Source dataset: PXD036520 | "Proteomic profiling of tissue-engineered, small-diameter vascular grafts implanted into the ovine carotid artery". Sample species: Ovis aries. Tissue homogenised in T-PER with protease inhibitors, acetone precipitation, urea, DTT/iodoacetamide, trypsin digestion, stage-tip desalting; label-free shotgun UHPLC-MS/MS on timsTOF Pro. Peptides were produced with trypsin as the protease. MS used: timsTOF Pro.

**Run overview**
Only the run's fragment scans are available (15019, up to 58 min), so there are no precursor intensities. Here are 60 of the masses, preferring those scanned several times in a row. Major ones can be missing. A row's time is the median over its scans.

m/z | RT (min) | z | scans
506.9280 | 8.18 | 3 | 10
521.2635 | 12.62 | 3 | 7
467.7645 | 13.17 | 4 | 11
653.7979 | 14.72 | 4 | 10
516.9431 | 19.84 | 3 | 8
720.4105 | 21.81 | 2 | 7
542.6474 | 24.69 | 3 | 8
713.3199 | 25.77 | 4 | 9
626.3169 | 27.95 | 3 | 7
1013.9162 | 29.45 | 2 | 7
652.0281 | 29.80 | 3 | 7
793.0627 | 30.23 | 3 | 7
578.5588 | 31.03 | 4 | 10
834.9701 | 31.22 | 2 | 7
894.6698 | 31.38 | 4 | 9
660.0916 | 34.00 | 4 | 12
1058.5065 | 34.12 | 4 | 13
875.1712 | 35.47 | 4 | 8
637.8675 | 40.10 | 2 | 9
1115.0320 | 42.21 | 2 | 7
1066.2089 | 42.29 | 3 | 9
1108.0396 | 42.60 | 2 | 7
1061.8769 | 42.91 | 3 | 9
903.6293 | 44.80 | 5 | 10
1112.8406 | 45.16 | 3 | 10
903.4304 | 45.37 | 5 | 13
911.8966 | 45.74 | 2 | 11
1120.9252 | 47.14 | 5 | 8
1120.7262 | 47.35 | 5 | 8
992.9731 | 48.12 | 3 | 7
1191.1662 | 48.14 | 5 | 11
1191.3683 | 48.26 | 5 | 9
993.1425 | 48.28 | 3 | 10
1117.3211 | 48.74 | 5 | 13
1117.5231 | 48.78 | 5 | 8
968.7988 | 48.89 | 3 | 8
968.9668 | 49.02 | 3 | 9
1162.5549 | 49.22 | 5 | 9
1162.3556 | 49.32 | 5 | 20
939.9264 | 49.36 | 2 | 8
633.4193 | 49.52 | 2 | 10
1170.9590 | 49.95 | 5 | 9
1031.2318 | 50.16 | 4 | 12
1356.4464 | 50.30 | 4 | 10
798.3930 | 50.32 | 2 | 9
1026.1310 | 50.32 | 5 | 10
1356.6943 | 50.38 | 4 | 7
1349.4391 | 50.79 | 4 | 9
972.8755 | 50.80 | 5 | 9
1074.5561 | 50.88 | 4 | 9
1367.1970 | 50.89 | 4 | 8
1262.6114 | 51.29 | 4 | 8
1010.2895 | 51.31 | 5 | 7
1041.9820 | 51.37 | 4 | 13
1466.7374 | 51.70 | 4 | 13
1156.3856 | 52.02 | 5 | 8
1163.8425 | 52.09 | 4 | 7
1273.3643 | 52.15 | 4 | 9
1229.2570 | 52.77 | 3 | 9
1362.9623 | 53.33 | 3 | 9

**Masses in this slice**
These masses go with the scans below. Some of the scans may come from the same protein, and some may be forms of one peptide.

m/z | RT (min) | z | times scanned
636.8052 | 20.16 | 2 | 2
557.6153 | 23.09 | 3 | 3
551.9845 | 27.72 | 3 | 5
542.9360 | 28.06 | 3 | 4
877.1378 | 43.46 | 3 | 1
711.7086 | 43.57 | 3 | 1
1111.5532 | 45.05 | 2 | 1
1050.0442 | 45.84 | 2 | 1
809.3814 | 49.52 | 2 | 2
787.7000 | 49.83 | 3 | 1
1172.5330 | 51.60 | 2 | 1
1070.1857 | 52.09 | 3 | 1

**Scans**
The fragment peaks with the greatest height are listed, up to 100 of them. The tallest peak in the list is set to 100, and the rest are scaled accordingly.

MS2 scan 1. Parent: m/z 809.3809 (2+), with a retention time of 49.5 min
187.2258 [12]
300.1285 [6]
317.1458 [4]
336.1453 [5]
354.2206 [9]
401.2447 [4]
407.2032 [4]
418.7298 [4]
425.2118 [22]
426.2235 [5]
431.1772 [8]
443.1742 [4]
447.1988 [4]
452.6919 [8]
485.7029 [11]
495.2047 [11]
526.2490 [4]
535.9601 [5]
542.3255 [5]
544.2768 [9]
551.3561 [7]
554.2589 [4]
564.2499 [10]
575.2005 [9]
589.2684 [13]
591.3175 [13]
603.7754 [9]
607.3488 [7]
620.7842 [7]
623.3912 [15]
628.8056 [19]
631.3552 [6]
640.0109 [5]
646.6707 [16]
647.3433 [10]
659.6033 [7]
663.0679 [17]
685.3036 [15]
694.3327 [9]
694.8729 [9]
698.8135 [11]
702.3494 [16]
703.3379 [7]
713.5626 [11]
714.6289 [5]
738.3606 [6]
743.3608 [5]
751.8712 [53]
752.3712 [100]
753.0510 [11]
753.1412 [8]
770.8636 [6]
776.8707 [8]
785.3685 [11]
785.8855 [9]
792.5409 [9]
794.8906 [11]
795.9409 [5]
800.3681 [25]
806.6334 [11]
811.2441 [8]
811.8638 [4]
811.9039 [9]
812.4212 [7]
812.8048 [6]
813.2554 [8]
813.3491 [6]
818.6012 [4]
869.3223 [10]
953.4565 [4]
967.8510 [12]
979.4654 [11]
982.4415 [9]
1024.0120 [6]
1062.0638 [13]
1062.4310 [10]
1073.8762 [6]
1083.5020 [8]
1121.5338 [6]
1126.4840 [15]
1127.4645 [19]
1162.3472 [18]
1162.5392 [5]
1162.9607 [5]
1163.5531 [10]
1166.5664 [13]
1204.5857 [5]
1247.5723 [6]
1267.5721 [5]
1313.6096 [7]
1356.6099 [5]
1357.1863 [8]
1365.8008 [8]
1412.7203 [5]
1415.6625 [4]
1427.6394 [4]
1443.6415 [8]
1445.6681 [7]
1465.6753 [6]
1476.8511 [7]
Possible sequences: unknown

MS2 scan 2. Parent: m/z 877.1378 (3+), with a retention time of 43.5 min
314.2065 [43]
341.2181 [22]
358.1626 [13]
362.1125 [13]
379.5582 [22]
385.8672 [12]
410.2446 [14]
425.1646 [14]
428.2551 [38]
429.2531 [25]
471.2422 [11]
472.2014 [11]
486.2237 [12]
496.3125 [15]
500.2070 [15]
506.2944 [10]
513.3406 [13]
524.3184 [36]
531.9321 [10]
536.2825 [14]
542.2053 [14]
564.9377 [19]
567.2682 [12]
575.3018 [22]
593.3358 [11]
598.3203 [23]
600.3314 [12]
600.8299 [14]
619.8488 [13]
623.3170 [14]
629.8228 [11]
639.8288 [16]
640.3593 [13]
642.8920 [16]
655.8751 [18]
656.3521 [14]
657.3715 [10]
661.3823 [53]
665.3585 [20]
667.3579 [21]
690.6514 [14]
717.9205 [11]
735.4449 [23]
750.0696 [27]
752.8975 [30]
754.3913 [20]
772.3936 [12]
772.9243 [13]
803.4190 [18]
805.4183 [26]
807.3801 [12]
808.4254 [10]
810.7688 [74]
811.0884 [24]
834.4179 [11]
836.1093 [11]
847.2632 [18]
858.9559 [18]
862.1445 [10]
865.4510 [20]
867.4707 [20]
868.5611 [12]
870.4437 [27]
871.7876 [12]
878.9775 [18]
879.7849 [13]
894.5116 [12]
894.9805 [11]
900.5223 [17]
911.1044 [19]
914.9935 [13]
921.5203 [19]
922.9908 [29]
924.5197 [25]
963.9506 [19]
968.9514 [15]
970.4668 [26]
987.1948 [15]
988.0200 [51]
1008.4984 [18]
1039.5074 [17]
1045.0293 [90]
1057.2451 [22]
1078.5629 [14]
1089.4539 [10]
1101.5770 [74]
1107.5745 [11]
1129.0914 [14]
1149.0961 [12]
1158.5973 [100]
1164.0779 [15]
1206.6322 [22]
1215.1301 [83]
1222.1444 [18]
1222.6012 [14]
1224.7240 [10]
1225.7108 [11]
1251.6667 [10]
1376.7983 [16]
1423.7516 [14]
Possible sequences:
1) SIINLDEGALVQVQNWDGKSTTIK (90%)
Fragment ions: 1158.5973 y21^2+, 1045.0293 y19^2+, 1215.1301 y22^2+, 1101.5770 y20^2+, 314.2065 b3, 428.2551 b4, 524.3184 b5-17, 752.8975 y13^2+, 922.9908 y17^2+, 1206.6322 y22-17^2+, 341.2181 int. IIN, 575.3018 y10^2+, 858.9559 y15^2+, 410.2446 b4-18, 656.3521 b6, 358.1626 int. LDE, 472.2014 int. NLDE

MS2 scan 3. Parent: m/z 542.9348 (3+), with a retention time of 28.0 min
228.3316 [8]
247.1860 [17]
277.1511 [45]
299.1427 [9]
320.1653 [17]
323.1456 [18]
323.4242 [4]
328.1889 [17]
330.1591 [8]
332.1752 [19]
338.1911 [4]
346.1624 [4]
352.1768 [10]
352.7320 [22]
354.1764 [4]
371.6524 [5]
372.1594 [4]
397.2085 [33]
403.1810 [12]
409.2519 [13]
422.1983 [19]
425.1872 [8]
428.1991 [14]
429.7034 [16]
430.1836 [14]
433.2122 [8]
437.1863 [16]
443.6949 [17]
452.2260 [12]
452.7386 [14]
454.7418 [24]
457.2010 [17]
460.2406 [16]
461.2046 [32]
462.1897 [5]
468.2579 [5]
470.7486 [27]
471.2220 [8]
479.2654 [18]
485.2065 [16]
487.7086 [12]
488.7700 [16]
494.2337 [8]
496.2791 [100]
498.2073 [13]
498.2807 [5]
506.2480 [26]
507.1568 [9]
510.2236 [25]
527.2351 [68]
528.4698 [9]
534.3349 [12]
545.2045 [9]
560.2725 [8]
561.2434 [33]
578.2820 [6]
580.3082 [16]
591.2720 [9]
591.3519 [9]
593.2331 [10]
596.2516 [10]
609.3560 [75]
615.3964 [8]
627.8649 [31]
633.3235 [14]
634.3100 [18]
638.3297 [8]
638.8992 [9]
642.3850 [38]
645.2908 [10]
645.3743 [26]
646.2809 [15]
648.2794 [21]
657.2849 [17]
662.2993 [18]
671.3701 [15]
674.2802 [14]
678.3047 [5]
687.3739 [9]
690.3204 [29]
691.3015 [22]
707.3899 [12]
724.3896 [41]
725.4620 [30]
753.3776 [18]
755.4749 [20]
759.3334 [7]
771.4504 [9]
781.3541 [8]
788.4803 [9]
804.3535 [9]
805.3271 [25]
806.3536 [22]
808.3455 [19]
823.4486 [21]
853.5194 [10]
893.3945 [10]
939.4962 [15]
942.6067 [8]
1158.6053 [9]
Possible sequences:
1) AGHNFYNVDLSYVK (99%)
Fragment ions: 496.2791 y4, 609.3560 y5, 527.2351 b5, 724.3896 y6, 691.3015 b12^2+, 823.4486 y7, 328.1889 int. VDL, 443.6949 b8-17^2+, 460.2406 y8-18^2+, 409.2519 y3, 591.3519 y5-18, 804.3535 b7

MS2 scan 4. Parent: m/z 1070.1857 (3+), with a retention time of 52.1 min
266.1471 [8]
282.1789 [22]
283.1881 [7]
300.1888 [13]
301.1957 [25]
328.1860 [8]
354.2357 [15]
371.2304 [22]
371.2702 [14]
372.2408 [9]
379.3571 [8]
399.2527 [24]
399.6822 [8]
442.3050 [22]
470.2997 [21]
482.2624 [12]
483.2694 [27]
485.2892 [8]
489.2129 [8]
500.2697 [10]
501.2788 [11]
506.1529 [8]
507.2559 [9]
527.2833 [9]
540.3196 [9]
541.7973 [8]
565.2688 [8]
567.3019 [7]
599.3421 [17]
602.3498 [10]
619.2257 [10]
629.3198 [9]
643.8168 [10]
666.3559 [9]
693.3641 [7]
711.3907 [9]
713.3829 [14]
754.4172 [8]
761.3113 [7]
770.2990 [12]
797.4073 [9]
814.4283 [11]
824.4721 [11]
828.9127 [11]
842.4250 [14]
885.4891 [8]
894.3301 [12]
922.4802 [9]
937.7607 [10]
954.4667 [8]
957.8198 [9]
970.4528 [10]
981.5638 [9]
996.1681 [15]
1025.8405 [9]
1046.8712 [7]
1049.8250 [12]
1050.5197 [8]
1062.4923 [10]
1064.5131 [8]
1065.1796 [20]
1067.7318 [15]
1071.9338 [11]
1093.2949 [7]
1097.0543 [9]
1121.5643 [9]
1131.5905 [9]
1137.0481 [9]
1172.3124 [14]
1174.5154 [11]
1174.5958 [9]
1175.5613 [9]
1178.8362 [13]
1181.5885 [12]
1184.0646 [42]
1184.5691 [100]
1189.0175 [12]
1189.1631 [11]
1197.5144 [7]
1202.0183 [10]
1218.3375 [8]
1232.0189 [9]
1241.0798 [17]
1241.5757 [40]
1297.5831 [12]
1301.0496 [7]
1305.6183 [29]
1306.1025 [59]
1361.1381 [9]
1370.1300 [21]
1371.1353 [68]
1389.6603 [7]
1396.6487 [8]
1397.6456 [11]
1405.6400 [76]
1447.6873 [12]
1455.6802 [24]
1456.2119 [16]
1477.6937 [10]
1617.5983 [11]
Possible sequences:
1) VSLVAEENPFSMAMLLSEEC(+57.02)FILDHGAAK (90%)
Fragment ions: 1184.5691 y21^2+ isotope, 1405.6400 y25^2+, 1184.0646 y21^2+, 1241.5757 y22^2+ isotope, 1305.6183 y23^2+, 483.2694 y5, 399.2527 b4, 282.1789 b3-18, 371.2304 int. SLVA, 442.3050 a5, 1370.1300 y24^2+, 470.2997 b5, 599.3421 b6, 1241.0798 y22^2+, 842.4250 b8, 300.1888 b3, 814.4283 a8, 824.4721 y8, 970.4528 y26^3+, 1361.1381 y24-18^2+, 711.3907 y7, 1175.5613 y21-17^2+, 1064.5131 p-17^3+, 1396.6487 y25-18^2+, 506.1529 int. SEEC(+57.02), 1389.6603 y12, 693.3641 y7-18

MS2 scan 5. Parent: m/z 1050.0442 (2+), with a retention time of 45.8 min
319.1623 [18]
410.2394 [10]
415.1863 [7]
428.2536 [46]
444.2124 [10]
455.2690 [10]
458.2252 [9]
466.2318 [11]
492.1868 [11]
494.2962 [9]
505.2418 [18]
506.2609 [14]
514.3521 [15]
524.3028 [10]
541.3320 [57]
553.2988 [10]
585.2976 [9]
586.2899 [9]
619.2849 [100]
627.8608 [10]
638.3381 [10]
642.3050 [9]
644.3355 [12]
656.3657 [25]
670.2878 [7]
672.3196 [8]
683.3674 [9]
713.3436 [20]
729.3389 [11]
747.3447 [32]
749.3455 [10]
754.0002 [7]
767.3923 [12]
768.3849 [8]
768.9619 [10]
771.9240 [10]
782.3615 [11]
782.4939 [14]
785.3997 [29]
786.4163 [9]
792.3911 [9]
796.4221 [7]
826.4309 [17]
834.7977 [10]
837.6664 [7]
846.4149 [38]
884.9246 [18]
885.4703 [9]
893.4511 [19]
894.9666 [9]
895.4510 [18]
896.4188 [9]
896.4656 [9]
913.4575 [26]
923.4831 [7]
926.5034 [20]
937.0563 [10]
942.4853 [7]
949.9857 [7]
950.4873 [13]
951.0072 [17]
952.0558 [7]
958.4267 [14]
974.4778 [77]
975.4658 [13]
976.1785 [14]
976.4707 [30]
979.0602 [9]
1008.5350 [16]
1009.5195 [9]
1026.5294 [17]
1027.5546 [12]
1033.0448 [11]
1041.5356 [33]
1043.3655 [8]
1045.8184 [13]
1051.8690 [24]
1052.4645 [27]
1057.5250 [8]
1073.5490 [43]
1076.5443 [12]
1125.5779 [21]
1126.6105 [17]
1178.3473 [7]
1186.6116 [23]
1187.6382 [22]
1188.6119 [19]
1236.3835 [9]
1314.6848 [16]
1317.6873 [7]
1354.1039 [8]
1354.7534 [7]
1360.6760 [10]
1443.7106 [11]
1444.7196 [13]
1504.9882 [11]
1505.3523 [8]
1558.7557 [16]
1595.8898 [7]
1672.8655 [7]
Against scan 2, this peptide measures about 530.32 Da lighter. Recurring here: scan 2's b4 and b6. Shifted by that mass, divided by the ion's charge: scan 2's y21^2+ to 893.4511 (y16^2+ here), y22^2+ to 949.9857 (y17^2+ here).
Possible sequences:
1) SIINLDEGALVQVQNWDGK (99%)
Fragment ions: 619.2849 y5, 974.4778 y8, 541.3320 b5, 428.2536 b4, 1073.5490 y9, 846.4149 y7, 1041.5356 p-17^2+, 747.3447 y6, 785.3997 b7, 913.4575 b9, 656.3657 b6, 1186.6116 y10, 893.4511 y16^2+, 505.2418 y4, 895.4510 b9-18, 884.9246 y16-17^2+, 319.1623 y3, 1026.5294 b10, 1314.6848 y12, 1008.5350 b10-18, 1558.7557 y14, 1444.7196 y13 isotope, 950.4873 y17^2+ isotope, 767.3923 b7-18, 729.3389 y6-18, 1443.7106 y13, 524.3028 b5-17, 638.3381 b6-18, 410.2394 b4-18, 885.4703 a9, 1009.5195 b10-17, 585.2976 y10-17^2+, 896.4188 b9-17, 768.3849 b7-17, 949.9857 y17^2+, 415.1863 int. LDEG

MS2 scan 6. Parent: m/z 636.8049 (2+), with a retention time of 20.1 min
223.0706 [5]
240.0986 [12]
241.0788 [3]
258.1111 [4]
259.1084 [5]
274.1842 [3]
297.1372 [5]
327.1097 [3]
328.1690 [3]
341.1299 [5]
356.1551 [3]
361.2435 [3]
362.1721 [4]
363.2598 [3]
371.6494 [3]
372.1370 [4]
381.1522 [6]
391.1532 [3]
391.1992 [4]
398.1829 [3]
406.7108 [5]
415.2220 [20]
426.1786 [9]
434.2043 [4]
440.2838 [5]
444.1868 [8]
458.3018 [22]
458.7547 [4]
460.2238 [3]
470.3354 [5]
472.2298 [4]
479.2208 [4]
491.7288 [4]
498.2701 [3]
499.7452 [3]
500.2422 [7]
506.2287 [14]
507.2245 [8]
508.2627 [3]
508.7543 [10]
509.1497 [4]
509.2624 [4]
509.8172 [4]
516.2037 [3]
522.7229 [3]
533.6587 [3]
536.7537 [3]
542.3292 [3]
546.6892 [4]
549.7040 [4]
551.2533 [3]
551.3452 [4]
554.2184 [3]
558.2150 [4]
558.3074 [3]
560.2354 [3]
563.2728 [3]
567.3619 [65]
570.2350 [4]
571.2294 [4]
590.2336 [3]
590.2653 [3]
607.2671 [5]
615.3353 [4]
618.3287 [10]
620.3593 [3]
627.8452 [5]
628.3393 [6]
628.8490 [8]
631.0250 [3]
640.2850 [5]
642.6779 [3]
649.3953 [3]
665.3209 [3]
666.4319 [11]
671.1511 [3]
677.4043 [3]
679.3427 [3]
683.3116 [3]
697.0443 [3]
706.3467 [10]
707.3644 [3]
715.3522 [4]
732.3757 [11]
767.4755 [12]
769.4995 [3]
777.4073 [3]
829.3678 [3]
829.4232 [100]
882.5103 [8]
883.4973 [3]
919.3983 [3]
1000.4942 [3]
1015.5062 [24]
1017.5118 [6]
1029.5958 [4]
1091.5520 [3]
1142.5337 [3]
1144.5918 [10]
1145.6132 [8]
Possible sequences:
1) EQWPNC(+57.02)PTIK (99%)
Fragment ions: 829.4232 y7, 1015.5062 y8, 458.3018 y4, 415.2220 y7^2+, 240.0986 b2-18, 732.3757 y6, 618.3287 y5, 426.1786 b3-18, 444.1868 b3, 440.2838 y4-18, 570.2350 int. PNC(+57.02)PT, 372.1370 int. PNC(+57.02), 715.3522 y6-17, 558.2150 int. WPNC(+57.02), 258.1111 b2, 398.1829 int. WPN, 508.2627 y8^2+, 241.0788 b2-17, 361.2435 y3, 499.7452 y8-17^2+, 563.2728 y9-18^2+
Probable co-eluting peptide: KDFDTVPPVVR, charge 2, m/z 636.85; its peaks: 391.1992 b3, 506.2287 b4, 567.3619 y5, 666.4319 y6, 706.3467 b6, 882.5103 y8

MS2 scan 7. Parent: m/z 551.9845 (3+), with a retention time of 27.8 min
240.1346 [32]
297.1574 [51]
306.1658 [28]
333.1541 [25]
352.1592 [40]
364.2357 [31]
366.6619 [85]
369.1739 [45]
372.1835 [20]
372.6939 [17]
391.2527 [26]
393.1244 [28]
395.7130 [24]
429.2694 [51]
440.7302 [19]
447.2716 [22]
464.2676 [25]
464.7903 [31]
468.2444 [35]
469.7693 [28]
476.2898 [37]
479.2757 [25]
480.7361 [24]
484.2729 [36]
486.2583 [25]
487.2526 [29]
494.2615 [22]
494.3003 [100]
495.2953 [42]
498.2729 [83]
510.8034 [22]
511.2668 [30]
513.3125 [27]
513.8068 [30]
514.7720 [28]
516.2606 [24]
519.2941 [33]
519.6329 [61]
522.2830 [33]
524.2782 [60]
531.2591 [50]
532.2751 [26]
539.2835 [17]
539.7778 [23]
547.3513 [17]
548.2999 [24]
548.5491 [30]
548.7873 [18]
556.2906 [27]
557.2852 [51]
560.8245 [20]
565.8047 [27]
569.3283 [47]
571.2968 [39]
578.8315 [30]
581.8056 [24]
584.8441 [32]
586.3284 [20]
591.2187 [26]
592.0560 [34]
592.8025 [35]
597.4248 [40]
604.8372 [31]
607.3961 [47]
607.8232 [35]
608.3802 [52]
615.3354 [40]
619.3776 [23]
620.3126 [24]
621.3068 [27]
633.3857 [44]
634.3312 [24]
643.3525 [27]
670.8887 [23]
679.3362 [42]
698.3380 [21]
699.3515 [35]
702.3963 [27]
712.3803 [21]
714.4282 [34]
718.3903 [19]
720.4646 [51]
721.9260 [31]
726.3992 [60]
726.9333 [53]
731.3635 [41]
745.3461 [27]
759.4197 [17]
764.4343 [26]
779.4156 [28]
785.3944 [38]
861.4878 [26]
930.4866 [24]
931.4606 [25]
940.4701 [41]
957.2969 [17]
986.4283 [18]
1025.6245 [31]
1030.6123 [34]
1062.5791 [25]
Possible sequences:
1) VSQGKEPAHLLSLFK (99%)
Fragment ions: 494.3003 y4, 524.2782 b10^2+, 720.4646 y6, 297.1574 b3-18, 429.2694 y7^2+, 569.3283 y10-17^2+, 615.3354 b12-18^2+, 476.2898 y4-18, 1025.6245 y9, 464.7903 y8^2+, 306.1658 b6-18^2+, 779.4156 b8-18, 513.3125 y9^2+, 372.1835 b4

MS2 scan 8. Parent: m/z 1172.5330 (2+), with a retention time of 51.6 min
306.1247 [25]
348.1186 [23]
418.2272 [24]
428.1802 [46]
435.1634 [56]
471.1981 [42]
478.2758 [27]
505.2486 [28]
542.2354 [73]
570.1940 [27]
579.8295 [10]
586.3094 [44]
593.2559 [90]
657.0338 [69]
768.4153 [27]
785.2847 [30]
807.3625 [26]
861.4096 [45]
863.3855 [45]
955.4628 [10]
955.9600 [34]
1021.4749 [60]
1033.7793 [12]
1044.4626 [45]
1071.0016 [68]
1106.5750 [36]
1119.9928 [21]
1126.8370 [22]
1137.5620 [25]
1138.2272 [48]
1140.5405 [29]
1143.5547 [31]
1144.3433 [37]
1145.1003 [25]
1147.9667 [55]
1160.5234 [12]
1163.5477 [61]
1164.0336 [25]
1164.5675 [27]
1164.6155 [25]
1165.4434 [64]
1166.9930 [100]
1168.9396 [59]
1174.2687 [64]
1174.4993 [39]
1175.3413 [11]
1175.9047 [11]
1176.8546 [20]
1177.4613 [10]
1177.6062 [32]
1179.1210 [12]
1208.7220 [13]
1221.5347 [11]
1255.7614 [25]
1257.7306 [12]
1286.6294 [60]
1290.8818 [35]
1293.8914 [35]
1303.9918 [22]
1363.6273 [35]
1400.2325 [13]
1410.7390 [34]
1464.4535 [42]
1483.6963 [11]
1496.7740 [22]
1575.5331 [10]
Possible sequences:
1) (-17.03)-QGHEPPTFTGWFLGWDSGRW (90%)
Fragment ions: 1163.5477 p-18^2+, 435.1634 b4, 863.3855 y7, 505.2486 y4, 306.1247 b3, 1164.0336 p-17^2+, 418.2272 y3, 1221.5347 b11, 955.4628 y16^2+

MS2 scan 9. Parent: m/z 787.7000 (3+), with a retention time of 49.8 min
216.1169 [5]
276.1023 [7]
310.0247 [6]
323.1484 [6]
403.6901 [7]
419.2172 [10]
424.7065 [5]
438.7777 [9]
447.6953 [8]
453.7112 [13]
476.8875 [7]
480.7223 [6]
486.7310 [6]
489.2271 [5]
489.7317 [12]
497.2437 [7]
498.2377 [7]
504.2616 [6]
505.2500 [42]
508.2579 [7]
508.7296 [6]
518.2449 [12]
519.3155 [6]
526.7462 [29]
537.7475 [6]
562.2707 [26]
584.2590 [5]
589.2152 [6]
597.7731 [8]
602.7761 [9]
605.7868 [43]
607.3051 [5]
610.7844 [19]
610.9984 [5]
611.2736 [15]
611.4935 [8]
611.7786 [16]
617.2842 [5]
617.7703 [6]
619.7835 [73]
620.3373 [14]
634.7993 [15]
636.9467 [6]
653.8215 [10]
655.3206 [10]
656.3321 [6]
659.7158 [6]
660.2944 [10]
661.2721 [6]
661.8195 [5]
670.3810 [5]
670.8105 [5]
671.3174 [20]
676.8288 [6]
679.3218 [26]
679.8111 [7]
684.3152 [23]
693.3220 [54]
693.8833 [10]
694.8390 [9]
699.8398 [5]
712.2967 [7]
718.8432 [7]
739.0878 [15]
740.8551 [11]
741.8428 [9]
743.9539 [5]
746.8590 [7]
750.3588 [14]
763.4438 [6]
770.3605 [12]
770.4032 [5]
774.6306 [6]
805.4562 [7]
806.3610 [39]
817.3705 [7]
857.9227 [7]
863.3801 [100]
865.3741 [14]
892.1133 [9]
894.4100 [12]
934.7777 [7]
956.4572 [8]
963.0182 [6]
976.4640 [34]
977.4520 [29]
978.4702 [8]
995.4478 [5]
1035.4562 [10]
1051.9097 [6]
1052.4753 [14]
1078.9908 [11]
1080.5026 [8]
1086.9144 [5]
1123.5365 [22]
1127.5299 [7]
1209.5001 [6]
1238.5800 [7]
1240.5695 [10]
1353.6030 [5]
Against scan 8, the neutral mass is about 17.03 Da heavier. Shared peaks include that scan's y4 and y7. Shifted by that mass: that scan's b3 to 323.1484, b11 to 1238.5800.
Possible sequences:
1) QGHEPPTFTGWFLGWDSGRW (99%)
Fragment ions: 863.3801 y7, 619.7835 b11^2+, 693.3220 b12^2+, 505.2500 y4, 806.3610 y6, 976.4640 y8, 977.4520 b9-18, 526.7462 b10^2+, 562.2707 y9^2+, 684.3152 b12-18^2+, 1123.5365 y9, 610.7844 b11-18^2+, 611.7786 b11-17^2+ isotope, 611.2736 b11-17^2+, 1052.4753 b10, 894.4100 b8, 740.8551 b13-18^2+, 1078.9908 b19^2+, 655.3206 y10^2+, 1035.4562 b10-17, 403.6901 y6^2+, 1238.5800 b11, 498.2377 b9^2+, 323.1484 b3, 504.2616 int. GWFL, 489.2271 b9-18^2+, 995.4478 b9

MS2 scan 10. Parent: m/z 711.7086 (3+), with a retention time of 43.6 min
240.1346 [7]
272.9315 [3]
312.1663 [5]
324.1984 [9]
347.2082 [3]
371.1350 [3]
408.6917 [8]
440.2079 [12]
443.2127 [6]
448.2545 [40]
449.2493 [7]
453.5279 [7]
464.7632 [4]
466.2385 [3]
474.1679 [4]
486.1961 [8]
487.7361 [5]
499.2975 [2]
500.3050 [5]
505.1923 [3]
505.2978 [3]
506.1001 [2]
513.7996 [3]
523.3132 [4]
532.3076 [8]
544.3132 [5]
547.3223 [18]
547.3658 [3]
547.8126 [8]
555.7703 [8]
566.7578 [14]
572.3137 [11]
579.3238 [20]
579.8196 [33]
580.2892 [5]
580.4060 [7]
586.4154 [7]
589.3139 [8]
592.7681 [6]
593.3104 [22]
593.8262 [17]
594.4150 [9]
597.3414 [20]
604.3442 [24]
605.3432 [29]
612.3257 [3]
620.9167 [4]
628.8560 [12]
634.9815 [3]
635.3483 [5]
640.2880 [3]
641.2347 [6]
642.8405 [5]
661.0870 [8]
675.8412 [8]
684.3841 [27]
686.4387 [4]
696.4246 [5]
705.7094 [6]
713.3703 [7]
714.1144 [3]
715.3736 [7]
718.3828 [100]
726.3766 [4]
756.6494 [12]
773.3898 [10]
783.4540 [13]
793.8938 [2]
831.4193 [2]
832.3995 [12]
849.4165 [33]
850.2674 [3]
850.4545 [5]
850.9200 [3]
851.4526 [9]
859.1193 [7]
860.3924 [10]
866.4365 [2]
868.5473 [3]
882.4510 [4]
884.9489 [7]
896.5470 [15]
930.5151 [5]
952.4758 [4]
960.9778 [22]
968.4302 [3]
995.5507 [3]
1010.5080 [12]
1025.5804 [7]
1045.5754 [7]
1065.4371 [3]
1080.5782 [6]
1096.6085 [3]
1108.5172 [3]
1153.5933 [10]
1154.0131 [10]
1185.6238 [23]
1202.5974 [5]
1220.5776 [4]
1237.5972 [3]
Possible sequences:
1) LVDDKLVLEC(+57.02)VMNGVTATR (99%)
Fragment ions: 718.3828 y7, 448.2545 y4, 849.4165 y8, 684.3841 b6, 604.3442 y6, 1185.6238 b10, 960.9778 y17^2+, 593.3104 b10^2+, 547.3223 y5, 896.5470 b8, 783.4540 b7, 832.3995 y8-17, 1010.5080 y18^2+, 773.3898 y14-17^2+, 675.8412 y12^2+, 884.9489 b16-18^2+, 1025.5804 b9, 443.2127 b4, 705.7094 p-18^3+, 642.8405 b11^2+, 952.4758 y17-17^2+, 505.1923 int. C(+57.02)VMN, 347.2082 y3, 868.5473 a8, 1108.5172 y10, 466.2385 y9-17^2+, 793.8938 b14^2+, 831.4193 y8-18

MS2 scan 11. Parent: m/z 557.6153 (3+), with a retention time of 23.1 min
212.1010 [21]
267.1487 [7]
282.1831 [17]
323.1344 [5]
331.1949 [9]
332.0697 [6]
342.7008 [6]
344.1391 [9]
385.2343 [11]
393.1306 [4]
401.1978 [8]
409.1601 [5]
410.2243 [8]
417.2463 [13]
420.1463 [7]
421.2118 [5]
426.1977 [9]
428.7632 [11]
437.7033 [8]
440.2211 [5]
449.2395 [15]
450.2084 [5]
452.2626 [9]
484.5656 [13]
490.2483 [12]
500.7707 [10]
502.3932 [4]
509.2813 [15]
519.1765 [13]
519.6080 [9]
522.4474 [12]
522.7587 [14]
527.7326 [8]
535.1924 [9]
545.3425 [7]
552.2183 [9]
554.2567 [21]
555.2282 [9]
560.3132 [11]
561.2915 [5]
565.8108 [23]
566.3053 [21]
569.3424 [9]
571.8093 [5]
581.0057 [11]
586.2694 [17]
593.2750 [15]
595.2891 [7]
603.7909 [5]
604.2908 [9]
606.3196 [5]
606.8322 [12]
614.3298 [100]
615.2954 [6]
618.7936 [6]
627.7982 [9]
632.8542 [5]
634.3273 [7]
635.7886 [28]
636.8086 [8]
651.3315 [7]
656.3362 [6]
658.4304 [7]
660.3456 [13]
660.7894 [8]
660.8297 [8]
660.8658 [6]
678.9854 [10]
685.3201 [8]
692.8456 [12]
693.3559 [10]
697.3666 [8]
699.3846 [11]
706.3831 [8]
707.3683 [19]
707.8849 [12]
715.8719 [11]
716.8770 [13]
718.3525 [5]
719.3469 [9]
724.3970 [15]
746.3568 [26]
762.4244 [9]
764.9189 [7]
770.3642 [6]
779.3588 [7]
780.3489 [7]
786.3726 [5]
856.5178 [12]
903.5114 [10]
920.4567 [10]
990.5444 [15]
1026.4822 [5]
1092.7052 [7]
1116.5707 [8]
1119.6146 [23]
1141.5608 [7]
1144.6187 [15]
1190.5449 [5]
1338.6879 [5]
Compared with scan 6, the neutral mass is about 398.23 Da heavier. Shifted by that mass, divided by the ion's charge: that scan's y4 to 856.5178 (y7 here), y7^2+ to 614.3298 (y10^2+ here), y8^2+ to 707.3683 (y11^2+ here).
Possible sequences:
1) EQWPNC(+57.02)PTIKEIR (99%)
Fragment ions: 614.3298 y10^2+, 565.8108 y9^2+, 707.3683 y11^2+, 417.2463 y3, 856.5178 y7, 428.7632 y7^2+, 627.7982 b10^2+, 545.3425 y4, 658.4304 y5, 618.7936 b10-18^2+

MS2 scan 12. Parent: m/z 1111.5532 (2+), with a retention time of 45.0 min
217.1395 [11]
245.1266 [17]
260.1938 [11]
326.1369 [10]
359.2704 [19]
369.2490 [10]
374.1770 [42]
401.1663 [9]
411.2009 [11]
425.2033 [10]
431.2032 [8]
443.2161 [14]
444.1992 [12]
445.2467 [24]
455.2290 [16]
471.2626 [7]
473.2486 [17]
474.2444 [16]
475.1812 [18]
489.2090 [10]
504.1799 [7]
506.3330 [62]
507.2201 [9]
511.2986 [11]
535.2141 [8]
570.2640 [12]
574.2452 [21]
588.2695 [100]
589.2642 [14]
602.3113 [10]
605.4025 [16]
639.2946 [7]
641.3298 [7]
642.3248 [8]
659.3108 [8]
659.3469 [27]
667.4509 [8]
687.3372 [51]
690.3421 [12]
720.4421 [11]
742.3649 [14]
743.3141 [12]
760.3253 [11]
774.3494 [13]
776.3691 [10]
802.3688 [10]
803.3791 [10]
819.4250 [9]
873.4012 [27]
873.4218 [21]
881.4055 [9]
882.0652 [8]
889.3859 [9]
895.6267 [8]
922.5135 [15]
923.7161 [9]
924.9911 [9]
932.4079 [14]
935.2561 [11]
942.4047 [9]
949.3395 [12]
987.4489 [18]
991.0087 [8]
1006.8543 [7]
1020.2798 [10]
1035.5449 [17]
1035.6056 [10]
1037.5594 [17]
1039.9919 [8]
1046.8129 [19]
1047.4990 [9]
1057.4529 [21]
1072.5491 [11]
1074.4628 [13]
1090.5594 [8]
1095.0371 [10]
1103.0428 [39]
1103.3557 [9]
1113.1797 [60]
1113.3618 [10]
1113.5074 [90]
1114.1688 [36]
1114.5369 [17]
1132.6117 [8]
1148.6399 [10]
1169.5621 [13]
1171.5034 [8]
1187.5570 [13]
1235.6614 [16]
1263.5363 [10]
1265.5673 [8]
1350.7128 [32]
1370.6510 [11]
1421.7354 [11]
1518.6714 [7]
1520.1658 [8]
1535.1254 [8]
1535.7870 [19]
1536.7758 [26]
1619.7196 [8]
Possible sequences:
1) IMEVDVDANSLNSNDVFVLK (99%)
Fragment ions: 588.2695 b5, 506.3330 y4, 687.3372 b6, 374.1770 b3, 1103.0428 p-17^2+, 659.3469 a6, 873.4012 b8, 445.2467 a4, 1057.4529 b10-17, 359.2704 y3, 1535.7870 y14, 987.4489 b9, 473.2486 b4, 1035.5449 y9, 605.4025 y5, 455.2290 b4-18, 1235.6614 y11, 443.2161 int. EVDV, 1169.5621 b11-18, 1187.5570 b11, 1074.4628 b10, 570.2640 b5-18, 260.1938 y2, 720.4421 y6, 1370.6510 b13-18, 217.1395 a2, 803.3791 b7 isotope, 1148.6399 y10, 802.3688 b7, 401.1663 int. DVDA

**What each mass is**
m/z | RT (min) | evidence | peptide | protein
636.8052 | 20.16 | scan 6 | EQWPNC(+57.02)PTIK | CTSB
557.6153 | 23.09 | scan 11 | EQWPNC(+57.02)PTIKEIR | CTSB
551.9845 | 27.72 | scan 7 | VSQGKEPAHLLSLFK | SCIN
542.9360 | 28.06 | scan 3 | AGHNFYNVDLSYVK | CTSB
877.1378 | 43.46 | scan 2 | SIINLDEGALVQVQNWDGKSTTIK | FABP4
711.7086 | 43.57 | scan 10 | LVDDKLVLEC(+57.02)VMNGVTATR | FABP4
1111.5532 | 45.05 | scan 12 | IMEVDVDANSLNSNDVFVLK | SCIN
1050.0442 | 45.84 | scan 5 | SIINLDEGALVQVQNWDGK | FABP4
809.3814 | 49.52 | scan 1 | unknown | -
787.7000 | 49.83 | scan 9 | QGHEPPTFTGWFLGWDSGRW | SCIN
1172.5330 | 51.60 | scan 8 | (-17.03)-QGHEPPTFTGWFLGWDSGRW | SCIN
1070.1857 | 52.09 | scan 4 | VSLVAEENPFSMAMLLSEEC(+57.02)FILDHGAAK | SCIN

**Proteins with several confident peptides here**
- Scans 2, 5 and 10: 3 peptides of Adipocyte fatty acid-binding protein 4 (FABP4, A9YUY8). These scans cover residues 83-106 and 109-127 of its 132 residues.
- Scans 3, 6 and 11: 3 peptides of Cathepsin B (CTSB, P83205). These scans cover residues 43-56 and 88-100 of its 335 residues.
- Scans 4, 7, 8, 9 and 12: 4 peptides of Scinderin (SCIN, A0AC11AS03). These scans cover residues 263-291, 473-487, 525-544 and 696-715 of its 715 residues.